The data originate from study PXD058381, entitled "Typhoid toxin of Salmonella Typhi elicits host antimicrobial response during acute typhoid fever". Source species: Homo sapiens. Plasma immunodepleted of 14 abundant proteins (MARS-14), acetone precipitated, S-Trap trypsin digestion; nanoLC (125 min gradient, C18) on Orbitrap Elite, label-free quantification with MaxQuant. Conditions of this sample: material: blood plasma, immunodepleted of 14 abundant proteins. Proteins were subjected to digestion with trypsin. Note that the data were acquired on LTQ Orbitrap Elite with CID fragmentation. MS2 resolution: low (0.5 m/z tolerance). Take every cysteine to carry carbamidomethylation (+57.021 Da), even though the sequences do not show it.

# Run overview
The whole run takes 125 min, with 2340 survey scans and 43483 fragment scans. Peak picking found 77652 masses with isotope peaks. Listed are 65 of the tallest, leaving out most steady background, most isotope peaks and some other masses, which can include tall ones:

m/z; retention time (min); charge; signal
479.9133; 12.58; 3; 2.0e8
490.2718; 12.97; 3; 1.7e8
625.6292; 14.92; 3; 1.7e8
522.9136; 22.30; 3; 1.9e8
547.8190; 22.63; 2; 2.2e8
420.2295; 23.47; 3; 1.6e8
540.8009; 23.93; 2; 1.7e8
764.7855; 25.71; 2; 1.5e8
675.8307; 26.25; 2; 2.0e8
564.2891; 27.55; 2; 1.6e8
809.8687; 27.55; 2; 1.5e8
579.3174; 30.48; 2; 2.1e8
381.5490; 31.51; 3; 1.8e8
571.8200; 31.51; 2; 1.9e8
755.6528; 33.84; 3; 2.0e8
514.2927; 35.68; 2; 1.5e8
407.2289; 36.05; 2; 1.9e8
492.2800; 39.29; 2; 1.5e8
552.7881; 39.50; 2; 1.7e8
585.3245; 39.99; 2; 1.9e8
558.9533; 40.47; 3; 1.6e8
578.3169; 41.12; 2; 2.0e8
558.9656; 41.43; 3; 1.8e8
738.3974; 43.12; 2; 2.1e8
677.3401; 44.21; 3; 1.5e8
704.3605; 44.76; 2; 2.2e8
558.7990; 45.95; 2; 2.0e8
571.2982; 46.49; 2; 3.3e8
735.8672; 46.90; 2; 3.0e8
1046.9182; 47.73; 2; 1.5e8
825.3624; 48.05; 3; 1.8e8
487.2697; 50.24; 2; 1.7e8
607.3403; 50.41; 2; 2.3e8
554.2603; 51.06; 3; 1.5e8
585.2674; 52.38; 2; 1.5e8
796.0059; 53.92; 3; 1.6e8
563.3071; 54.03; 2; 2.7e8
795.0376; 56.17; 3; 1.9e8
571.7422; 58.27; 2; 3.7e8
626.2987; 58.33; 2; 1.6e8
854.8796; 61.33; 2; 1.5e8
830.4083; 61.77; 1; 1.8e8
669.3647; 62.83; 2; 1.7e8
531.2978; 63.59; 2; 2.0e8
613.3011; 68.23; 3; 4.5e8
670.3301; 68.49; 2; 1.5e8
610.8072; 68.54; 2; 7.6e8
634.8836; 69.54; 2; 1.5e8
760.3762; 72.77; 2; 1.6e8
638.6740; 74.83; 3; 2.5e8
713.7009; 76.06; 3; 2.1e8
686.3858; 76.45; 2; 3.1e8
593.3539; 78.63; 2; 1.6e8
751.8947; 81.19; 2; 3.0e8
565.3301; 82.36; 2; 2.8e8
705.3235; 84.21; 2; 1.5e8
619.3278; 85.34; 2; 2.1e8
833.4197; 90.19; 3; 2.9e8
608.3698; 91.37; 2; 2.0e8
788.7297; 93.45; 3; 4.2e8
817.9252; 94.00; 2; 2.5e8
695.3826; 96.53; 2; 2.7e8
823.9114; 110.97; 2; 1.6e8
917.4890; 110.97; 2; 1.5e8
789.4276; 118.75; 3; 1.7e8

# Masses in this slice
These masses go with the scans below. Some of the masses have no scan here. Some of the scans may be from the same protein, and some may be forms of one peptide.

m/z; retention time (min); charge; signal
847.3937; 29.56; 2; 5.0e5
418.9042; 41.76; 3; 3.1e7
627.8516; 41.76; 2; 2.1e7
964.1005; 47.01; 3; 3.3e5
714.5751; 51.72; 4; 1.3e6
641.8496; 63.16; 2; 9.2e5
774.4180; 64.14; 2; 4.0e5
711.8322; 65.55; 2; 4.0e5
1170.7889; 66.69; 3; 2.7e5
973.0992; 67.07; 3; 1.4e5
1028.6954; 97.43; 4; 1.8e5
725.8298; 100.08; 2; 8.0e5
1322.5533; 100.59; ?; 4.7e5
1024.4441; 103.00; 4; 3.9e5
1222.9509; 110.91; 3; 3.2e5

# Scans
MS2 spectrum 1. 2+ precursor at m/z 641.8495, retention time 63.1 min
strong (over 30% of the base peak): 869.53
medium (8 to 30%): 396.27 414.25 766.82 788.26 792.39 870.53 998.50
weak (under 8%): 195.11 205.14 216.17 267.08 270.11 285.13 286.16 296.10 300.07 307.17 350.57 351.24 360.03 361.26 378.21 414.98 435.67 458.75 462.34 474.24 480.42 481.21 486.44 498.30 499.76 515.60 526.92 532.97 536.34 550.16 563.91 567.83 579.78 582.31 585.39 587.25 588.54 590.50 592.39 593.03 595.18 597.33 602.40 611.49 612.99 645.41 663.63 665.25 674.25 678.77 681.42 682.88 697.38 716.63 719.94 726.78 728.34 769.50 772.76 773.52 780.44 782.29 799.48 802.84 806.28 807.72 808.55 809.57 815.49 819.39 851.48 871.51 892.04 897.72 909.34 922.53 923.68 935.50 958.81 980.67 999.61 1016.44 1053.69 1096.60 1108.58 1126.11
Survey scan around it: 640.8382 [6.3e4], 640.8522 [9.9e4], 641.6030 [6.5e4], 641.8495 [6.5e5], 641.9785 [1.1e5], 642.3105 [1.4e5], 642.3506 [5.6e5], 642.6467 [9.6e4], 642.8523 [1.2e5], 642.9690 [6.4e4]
What each peak is: y3 +IWR at 474.24 | y4 +Q at 602.40 | y7 +PGL at 869.53 | y8 +E at 998.50 | y9++ +K at 563.91 | y10++ +G at 592.39 | b3 +[Formyl]-AGK at 285.13 | b4 +E at 414.25 | b7 +PGL at 681.42 | b8 +Q at 809.57 | b9 +I at 922.53 | y8-H2O at 980.67 | b4-H2O at 396.27 | b8-NH3 at 792.39 | y7 iso1 at 870.53 | b9 iso1 at 923.68 | y8 iso1 at 999.61
Top candidate: [Formyl]-AGKEPGLQIWR
Probability correct: 85%
Other possibilities: none close
Protein: Gelsolin (GSN, P06396)

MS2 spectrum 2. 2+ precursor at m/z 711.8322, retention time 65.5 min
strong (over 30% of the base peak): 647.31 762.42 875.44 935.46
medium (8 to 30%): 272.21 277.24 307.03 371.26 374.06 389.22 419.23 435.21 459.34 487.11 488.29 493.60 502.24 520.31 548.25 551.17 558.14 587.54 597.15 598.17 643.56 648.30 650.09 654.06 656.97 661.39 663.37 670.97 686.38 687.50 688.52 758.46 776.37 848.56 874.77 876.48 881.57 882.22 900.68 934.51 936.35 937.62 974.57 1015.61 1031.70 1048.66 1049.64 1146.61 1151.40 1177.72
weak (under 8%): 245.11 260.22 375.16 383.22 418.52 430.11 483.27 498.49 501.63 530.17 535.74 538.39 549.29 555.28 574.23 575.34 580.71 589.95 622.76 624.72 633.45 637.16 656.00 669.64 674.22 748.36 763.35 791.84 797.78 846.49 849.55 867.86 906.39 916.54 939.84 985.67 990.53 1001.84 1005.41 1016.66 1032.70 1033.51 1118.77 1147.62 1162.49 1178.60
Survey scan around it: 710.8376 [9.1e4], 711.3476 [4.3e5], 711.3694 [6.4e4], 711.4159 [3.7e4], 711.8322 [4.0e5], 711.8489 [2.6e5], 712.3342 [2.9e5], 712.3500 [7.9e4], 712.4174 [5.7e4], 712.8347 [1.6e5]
What each peak is: y2 +PR at 272.21 | y3 +Y at 435.21 | y5 +PD at 647.31 | y6 +D at 762.42 | y7 +L at 875.44 | y8 +V at 974.57 | y10 +DG at 1146.61 | b2 +FE at 277.24 | b5 +DGV at 548.25 | b6 +L at 661.39 | b7 +D at 776.37 | b10 +PDY at 1151.40 | b3-H2O at 374.06 | b5-H2O at 530.17 | a5 at 520.31 | a7 at 748.36 | b5 iso1 at 549.29 | y5 iso1 at 648.30 | y6 iso1 at 763.35 | y7 iso1 at 876.48 | y10 iso1 at 1147.62
Top candidate: FEDGVLDPDYPR
Probability correct: 99%
Other possibilities: none close
Protein: Vitronectin (VTN, P04004)

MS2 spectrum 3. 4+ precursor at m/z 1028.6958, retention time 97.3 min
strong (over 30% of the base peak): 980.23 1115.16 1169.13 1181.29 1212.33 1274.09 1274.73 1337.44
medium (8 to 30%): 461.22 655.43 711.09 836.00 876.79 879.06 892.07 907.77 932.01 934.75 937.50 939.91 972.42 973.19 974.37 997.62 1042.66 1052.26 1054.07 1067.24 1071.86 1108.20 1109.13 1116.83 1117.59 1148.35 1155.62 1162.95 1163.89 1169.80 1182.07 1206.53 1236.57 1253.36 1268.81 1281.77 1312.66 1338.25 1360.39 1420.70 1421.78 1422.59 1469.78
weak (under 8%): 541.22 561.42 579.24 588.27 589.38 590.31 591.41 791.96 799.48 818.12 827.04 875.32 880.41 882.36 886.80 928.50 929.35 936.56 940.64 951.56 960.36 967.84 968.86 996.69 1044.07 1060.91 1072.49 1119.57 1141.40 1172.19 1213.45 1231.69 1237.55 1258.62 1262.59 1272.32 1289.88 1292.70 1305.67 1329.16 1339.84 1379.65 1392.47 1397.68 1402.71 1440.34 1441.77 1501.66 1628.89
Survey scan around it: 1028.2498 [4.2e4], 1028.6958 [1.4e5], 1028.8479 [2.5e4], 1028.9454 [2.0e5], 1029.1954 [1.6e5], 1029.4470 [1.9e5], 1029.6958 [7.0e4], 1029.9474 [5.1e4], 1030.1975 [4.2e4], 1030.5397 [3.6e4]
What each peak is: y6 at 799.48 | y7 +H at 936.56 | y9 +FE at 1212.33 | y13++ at 791.96 | y15++ +SS at 879.06 | y16++ +G at 907.77 | y17++ +E at 972.42 | y18++ +C at 1052.26 | y19++ +E at 1116.83 | y20++ +E at 1181.29 | y23++ +PSQ at 1337.44 | y23+++ at 892.07 | y24+++ +Q at 934.75 | y25+++ +H at 980.23 | y27+++ +FQ at 1071.86 | y31+++ at 1274.09 | b3-NH3 at 461.22 | b6-H2O at 880.41 | b8-H2O at 1155.62 | b10-H2O at 1420.70 | b21-H2O++ at 1312.66 | y29+++ or b18-H2O++ at 1169.13 | y12 or y25++ at 1469.78 | y9 iso1 at 1213.45
Top candidate: QYWEYQFQHQPSQEECEGSSLSAVFEHFAMM[Oxidation]QR as its M+1 isotope
Probability correct: 85%
Other possibilities: none close
Protein: Vitronectin (VTN, P04004)

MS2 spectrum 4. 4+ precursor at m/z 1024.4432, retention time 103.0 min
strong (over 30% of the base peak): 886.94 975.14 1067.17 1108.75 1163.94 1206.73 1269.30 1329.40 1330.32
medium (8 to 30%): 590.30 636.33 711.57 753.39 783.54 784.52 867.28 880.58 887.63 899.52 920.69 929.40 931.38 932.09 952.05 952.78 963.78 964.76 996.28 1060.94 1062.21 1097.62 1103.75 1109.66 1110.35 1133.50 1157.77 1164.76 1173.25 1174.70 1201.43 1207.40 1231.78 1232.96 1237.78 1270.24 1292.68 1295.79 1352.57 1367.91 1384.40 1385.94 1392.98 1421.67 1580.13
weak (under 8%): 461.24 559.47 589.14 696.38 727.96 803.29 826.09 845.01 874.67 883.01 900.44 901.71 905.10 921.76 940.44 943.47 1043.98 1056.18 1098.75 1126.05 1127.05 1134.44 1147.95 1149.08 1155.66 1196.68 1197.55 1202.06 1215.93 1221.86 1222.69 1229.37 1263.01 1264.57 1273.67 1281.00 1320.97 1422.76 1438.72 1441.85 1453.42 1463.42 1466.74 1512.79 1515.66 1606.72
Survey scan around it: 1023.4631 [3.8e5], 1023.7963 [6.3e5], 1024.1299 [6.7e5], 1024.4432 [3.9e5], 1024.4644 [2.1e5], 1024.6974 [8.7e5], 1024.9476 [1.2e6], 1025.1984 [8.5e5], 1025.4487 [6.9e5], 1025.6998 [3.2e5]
What each peak is: y5 at 636.33 | y6 +F at 783.54 | y9 +FEH at 1196.68 | y10 +V at 1295.79 | y16++ at 899.52 | y17++ +E at 963.78 | y18++ +C at 1043.98 | y19++ +E at 1108.75 | y20++ +E at 1173.25 | y23++ +PSQ at 1329.40 | y24++ +Q at 1392.98 | y24+++ at 929.40 | y25+++ +H at 975.14 | y30+++ at 1206.73 | b10 at 1438.72 | b14++ at 940.44 | b4-NH3 at 590.30 | b5-NH3 at 753.39 | b10-NH3 at 1421.67 | y29+++ or y20-H2O++ at 1163.94 | y9 iso1 at 1197.55 | b10-NH3 iso1 at 1422.76
Top candidate: QYWEYQFQHQPSQEECEGSSLSAVFEHFAMMQR
Probability correct: 99%
Other possibilities: none close
Protein: Vitronectin (VTN, P04004)

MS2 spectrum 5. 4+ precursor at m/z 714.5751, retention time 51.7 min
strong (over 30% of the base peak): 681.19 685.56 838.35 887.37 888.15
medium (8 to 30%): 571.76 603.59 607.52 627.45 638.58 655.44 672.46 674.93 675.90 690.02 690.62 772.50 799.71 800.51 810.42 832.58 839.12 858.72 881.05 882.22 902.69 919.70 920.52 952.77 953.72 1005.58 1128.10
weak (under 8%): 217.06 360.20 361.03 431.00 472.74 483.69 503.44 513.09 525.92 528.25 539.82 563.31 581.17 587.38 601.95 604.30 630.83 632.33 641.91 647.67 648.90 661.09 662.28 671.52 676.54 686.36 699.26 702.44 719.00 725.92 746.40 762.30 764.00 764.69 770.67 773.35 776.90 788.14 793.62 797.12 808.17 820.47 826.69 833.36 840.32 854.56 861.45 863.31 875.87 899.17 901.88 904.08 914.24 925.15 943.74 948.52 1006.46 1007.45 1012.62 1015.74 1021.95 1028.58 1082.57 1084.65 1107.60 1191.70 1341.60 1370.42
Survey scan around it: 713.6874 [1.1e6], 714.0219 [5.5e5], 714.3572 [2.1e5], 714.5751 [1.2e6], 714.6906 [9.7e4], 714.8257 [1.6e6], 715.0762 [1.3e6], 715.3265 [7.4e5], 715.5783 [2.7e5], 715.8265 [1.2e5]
What each peak is: no ion series assigned
Top candidate: no peptide assigned

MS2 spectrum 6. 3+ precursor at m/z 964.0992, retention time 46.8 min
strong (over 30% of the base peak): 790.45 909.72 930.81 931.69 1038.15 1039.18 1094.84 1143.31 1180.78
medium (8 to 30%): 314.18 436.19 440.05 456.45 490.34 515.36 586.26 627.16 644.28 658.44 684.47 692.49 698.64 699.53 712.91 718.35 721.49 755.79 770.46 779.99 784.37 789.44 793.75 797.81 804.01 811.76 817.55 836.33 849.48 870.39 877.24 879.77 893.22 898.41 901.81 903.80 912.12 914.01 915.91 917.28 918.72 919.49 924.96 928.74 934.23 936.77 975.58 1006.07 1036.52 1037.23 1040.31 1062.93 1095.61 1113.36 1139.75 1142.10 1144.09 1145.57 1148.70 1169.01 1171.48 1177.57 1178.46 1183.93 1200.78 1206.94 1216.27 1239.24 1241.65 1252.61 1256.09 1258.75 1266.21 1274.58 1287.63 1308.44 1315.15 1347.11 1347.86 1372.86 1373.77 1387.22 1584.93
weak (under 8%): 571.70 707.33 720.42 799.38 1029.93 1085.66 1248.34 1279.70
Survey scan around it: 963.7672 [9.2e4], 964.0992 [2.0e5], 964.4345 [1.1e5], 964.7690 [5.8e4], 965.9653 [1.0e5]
What each peak is: y5 at 490.34 | y7 +DD at 720.42 | y15++ at 789.44 | y20++ at 1038.15 | y21++ +L at 1094.84 | y23++ +AT at 1180.78 | y24++ +A at 1216.27 | y26++ +FD at 1347.11 | y27+++ +P at 930.81 | b12 at 1241.65 | b16++ at 793.75 | b22++ at 1143.31 | b23++ +D at 1200.78 | b25++ +GT at 1279.70 | b26++ +G at 1308.44 | y3-H2O at 314.18
Top candidate: VPFDAATLHTSTAMAAQHGM[Oxidation]DDDGTGQK as its M+1 isotope
Probability correct: 75%
Other possibilities: VPFDAATLHTSTAMAAQHGM[Oxidation]DDDGTGQ[Deamidated]K (confidence 5%)
The 1 Da shift has two readings: isotope or deamidation.
Protein: Gelsolin (GSN, P06396)

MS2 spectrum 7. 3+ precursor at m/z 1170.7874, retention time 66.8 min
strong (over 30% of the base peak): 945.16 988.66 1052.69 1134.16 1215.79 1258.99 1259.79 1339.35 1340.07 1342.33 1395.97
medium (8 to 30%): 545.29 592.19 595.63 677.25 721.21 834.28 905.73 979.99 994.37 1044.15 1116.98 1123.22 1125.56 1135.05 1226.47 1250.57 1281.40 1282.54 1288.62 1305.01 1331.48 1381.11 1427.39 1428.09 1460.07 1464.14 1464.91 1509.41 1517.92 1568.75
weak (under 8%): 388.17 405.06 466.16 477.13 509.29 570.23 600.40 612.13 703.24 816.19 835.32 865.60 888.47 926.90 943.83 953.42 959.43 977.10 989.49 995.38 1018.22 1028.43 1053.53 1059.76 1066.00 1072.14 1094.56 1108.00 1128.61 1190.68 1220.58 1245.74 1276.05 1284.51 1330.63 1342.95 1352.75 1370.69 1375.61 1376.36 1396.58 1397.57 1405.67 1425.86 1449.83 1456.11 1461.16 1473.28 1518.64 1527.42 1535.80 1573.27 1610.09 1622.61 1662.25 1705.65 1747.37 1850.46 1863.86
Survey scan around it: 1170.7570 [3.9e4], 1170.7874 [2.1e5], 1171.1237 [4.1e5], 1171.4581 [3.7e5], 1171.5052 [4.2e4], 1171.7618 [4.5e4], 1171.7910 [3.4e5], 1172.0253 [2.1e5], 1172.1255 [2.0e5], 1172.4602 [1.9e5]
What each peak is: y5 at 600.40 | y7 +CK at 888.47 | y8++ +E at 509.29 | y10++ +TA at 595.63 | y11 +Y at 1352.75 | y11++ at 677.25 | y15++ at 945.16 | y16++ +S at 988.66 | y17++ +Q at 1052.69 | y18++ +Y at 1134.16 | y19++ +Y at 1215.79 | y20++ +S at 1258.99 | y21++ +C at 1339.35 | y22++ +L at 1395.97 | y23++ +E at 1460.07 | y24++ +D at 1517.92 | b3 +[Formyl]-CQC at 477.13 | b4 +D at 592.19 | b5 +E at 721.21 | b6 +L at 834.28 | b7 +C at 994.37 | b12 at 1622.61 | b22++ at 1456.11 | b5-H2O at 703.24 | b6-H2O at 816.19 | b9-H2O at 1226.47 | y13 or b24++ at 1568.75 | b6 iso1 at 835.32 | b7 iso1 at 995.38
Top candidate: [Formyl]-CQCDELCSYYQSCCTDYTAECKPQVTR
Probability correct: 90%
Other possibilities: none close
Protein: Vitronectin (VTN, P04004)

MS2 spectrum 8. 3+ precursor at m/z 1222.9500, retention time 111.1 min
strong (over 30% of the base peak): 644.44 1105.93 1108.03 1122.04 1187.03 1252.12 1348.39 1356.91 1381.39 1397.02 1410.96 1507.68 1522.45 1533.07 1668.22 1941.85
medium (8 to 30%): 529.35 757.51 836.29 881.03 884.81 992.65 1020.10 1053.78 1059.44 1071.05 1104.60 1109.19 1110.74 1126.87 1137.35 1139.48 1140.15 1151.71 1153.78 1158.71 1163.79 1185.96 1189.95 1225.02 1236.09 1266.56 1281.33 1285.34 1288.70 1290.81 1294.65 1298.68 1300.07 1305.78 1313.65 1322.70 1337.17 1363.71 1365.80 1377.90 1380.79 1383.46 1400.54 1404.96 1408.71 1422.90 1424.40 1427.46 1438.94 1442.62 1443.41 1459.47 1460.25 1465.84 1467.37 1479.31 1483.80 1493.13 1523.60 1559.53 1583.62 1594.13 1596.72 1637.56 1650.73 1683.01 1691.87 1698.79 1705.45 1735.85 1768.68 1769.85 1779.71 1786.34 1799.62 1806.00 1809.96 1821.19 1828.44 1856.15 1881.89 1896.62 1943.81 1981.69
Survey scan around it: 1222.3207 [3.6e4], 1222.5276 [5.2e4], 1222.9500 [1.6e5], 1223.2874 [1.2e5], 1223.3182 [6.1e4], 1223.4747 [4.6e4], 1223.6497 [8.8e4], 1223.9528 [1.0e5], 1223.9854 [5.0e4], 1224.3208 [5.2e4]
What each peak is: no ion series assigned
Top candidate: unidentified

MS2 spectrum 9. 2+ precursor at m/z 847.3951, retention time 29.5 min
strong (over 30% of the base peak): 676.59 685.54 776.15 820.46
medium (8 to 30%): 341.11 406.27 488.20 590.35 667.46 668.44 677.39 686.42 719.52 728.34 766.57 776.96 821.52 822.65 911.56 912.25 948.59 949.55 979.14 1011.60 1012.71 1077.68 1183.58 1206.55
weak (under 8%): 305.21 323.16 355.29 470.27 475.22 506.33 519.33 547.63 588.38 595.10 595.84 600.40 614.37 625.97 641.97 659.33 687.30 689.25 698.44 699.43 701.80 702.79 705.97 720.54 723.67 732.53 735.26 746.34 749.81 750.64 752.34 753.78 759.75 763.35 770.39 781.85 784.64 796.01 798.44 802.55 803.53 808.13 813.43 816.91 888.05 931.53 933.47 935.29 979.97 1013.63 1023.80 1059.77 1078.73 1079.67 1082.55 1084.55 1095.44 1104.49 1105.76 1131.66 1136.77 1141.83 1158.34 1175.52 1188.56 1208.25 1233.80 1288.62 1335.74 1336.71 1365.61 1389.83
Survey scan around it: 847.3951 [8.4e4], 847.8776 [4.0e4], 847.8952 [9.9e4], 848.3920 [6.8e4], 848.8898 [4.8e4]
What each peak is: y3 +SAK at 305.21 | y4 +T at 406.27 | y5 +L at 519.33 | y6 +A at 590.35 | y7 +E at 719.52 | y8 +T at 820.46 | y9 +K at 948.59 | y10 +E at 1077.68 | y11 +E at 1206.55 | y12 +E at 1335.74 | y12++ at 668.44 | y14++ +SQ at 776.15 | b4 at 488.20 | b6 +EE at 746.34 | b9 +KTE at 1104.49 | b10 +A at 1175.52 | b11 +L at 1288.62 | y8-H2O at 802.55 | y8-NH3 at 803.53 | y9-NH3 at 931.53 | y11-H2O at 1188.56 | b3-H2O at 341.11 | b4-H2O at 470.27 | b6-H2O at 728.34 | y7 iso1 at 720.54 | y8 iso1 at 821.52 | y10 iso1 at 1078.73 | y12 iso1 at 1336.71
Top candidate: [Formyl]-DSQEEEKTEALTSAK
Probability correct: 80%
Other possibilities: none close
Protein: Gelsolin (GSN, P06396), if the peptide is right

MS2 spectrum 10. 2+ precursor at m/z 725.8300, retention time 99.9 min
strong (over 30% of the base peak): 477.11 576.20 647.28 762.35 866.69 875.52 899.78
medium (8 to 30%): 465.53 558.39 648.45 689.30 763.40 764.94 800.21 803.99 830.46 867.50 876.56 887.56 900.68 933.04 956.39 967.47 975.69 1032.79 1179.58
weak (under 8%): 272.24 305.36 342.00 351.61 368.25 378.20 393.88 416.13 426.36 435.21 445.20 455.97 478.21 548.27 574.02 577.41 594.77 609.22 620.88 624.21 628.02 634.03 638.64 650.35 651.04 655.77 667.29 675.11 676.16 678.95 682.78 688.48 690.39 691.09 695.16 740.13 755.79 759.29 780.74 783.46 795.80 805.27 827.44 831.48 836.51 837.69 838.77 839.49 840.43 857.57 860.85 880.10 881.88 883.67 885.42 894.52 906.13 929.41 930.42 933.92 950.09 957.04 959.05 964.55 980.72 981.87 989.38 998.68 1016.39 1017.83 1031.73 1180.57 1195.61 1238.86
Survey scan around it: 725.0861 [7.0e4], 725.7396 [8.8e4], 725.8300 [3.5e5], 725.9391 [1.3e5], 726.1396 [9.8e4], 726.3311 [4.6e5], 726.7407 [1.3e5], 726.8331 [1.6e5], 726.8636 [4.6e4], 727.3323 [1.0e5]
Compared with scan 2, this peptide measures about 28.00 Da heavier. Shared peaks include that scan's y2, y3, y5, y6 and y7. Shifted by that mass: that scan's b5 to 576.20, b6 to 689.30, b10 to 1179.58.
What each peak is: y2 +PR at 272.24 | y3 +Y at 435.21 | y5 +PD at 647.28 | y6 +D at 762.35 | y7 +L at 875.52 | b4 at 477.11 | b5 +V at 576.20 | b6 +L at 689.30 | b9 +DPD at 1016.39 | b10 +Y at 1179.58 | y8-H2O at 956.39 | a5 at 548.27 | b4 iso1 at 478.21 | y5 iso1 at 648.45 | b6 iso1 at 690.39 | y6 iso1 at 763.40 | y7 iso1 at 876.56 | b10 iso1 at 1180.57
Top candidate: [Formyl]-FEDGVLDPDYPR
Probability correct: 90%
Other possibilities: none close
Protein: Vitronectin (VTN, P04004)

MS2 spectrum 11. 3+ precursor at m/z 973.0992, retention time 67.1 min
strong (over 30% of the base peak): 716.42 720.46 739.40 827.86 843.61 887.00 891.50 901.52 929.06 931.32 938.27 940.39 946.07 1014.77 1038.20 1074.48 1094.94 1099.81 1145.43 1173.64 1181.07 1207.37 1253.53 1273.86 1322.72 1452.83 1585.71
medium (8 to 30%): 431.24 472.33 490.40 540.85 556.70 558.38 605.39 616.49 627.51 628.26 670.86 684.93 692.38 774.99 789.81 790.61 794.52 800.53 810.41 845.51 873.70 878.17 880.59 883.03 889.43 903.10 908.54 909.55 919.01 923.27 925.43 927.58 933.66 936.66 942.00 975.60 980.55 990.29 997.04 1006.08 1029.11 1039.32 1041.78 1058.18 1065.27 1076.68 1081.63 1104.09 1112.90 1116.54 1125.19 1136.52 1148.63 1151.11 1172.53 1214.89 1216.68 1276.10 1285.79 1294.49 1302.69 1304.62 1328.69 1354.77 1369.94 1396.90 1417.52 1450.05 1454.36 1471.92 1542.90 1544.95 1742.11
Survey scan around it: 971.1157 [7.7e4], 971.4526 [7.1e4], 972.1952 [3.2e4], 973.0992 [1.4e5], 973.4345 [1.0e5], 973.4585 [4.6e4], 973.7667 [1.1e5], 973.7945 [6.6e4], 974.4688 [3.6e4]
What each peak is: y5 at 490.40 | y6 +D at 605.39 | y7 +D at 720.46 | y12 at 1304.62 | y15++ +MAA at 789.81 | y18++ +STA at 919.01 | y20++ +HT at 1038.20 | y21++ +L at 1094.94 | y22++ +T at 1145.43 | y25++ +DAA at 1273.86 | b5 at 558.38 | b9 at 980.55 | b10 +T at 1081.63 | b13++ +STA at 670.86 | b15 +MA at 1542.90 | b18++ +AQH at 940.39 | b21++ +GM[Oxidation]D at 1099.81 | b23++ +DD at 1214.89 | y5-H2O at 472.33
Top candidate: [Formyl]-VPFDAATLHTSTAMAAQHGM[Oxidation]DDDGTGQK
Probability correct: 80%
Other possibilities: none close
Protein: Gelsolin (GSN, P06396), if the peptide is right

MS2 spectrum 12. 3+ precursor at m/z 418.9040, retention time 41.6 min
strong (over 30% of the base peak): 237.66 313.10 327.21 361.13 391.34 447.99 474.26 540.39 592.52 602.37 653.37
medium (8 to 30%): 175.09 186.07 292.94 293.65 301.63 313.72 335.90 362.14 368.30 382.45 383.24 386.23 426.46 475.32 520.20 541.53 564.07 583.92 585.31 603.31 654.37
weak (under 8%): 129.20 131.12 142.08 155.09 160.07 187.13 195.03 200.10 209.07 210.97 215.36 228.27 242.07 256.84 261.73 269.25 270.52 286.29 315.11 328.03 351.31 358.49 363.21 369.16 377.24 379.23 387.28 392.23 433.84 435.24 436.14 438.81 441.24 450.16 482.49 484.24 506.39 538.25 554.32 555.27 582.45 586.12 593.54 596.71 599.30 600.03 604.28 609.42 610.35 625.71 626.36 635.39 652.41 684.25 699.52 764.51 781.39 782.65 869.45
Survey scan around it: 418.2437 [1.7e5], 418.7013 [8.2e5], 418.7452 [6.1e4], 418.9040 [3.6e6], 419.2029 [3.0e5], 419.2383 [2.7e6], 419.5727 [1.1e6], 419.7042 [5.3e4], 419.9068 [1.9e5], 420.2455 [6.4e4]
Compared with scan 1, this peptide measures about 27.99 Da lighter. The peaks in common include that scan's y3, y4, y7, y9++ and y10++. Moved by the same mass: that scan's b4 to 386.23, b7 to 653.37, b8 to 781.39.
What each peak is: y1 +R at 175.09 | y2 +W at 361.13 | y3 +I at 474.26 | y3++ at 237.66 | y4 +Q at 602.37 | y4++ at 301.63 | y7 +PGL at 869.45 | y7++ at 435.24 | y9++ +KE at 564.07 | y10++ +G at 592.52 | b4 at 386.23 | b6 +PG at 540.39 | b7 +L at 653.37 | b7++ at 327.21 | b8 +Q at 781.39 | b8++ at 391.34 | b9++ +I at 447.99 | y4-NH3 at 585.31 | b4-H2O at 368.30 | b7-H2O at 635.39 | b8-H2O++ at 382.45 | y2 iso1 at 362.14 | b4 iso1 at 387.28 | y3 iso1 at 475.32 | b6 iso1 at 541.53 | y4-NH3 iso1 at 586.12 | y4 iso1 at 603.31 | b7 iso1 at 654.37
Top candidate: AGKEPGLQIWR
Probability correct: 99%
Other possibilities: none close
Protein: Gelsolin (GSN, P06396)

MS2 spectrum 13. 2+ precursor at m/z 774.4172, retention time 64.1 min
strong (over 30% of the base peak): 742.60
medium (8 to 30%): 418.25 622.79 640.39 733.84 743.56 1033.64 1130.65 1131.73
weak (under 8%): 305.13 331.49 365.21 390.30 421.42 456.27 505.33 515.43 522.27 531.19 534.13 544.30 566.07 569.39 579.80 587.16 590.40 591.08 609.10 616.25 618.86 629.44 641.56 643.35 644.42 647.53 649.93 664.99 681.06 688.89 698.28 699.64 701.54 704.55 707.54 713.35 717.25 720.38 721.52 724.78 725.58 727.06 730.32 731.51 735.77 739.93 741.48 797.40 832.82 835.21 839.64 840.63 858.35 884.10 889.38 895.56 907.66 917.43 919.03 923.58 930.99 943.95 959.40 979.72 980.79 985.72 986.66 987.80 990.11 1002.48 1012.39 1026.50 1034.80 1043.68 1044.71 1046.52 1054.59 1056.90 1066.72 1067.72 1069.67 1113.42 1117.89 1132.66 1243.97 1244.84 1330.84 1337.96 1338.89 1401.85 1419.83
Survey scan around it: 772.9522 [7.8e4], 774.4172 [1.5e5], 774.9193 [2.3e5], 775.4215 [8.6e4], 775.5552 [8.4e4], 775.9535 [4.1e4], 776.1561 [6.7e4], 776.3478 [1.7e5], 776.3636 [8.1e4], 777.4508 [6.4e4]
What each peak is: y5 at 515.43 | y8 +APR at 839.64 | y10 +GM[Oxidation] at 1043.68 | y12++ +IS at 622.79 | b2 +[Formyl]-IY at 305.13 | b4 +IS at 505.33 | b9 at 1033.64 | b12 +PSL at 1330.84 | b13 +A at 1401.85 | b5-H2O at 544.30 | a3 at 390.30 | y4 or b3 at 418.25 | y11 or b10 at 1130.65 | b9 iso1 at 1034.80
Top candidate: [Formyl]-IYISGM[Oxidation]APRPSLAK
Probability correct: 85%
Other possibilities: none close
Protein: Vitronectin (VTN, P04004)

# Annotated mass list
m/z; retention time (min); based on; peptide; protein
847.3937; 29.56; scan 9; [Formyl]-DSQEEEKTEALTSAK (uncertain); GSN, if the peptide is right
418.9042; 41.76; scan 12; AGKEPGLQIWR; GSN
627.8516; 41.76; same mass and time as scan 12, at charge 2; AGKEPGLQIWR; GSN
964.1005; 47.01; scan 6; VPFDAATLHTSTAMAAQHGM[Oxidation]DDDGTGQK as its M+1 isotope (uncertain); GSN
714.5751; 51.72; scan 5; unknown; -
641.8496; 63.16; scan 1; [Formyl]-AGKEPGLQIWR; GSN
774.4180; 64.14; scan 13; [Formyl]-IYISGM[Oxidation]APRPSLAK; VTN
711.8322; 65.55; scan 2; FEDGVLDPDYPR; VTN
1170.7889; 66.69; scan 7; [Formyl]-CQCDELCSYYQSCCTDYTAECKPQVTR; VTN
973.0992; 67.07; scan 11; [Formyl]-VPFDAATLHTSTAMAAQHGM[Oxidation]DDDGTGQK (uncertain); GSN, if the peptide is right
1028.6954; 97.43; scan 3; QYWEYQFQHQPSQEECEGSSLSAVFEHFAMM[Oxidation]QR as its M+1 isotope; VTN
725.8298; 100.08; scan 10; [Formyl]-FEDGVLDPDYPR; VTN
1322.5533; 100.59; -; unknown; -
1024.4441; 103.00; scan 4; QYWEYQFQHQPSQEECEGSSLSAVFEHFAMMQR; VTN
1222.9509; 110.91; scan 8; unknown; -

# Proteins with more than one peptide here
- Scans 1, 6 and 12: 2 peptides of Gelsolin (GSN, P06396). These scans cover residues 62-72 and 420-447 of its 782 residues. Scans 9 and 11 may belong here too.
- Scans 2, 3, 4, 7, 10 and 13: 4 peptides of Vitronectin (VTN, P04004). These scans cover residues 38-64, 230-241, 278-310 and 354-367 of its 478 residues.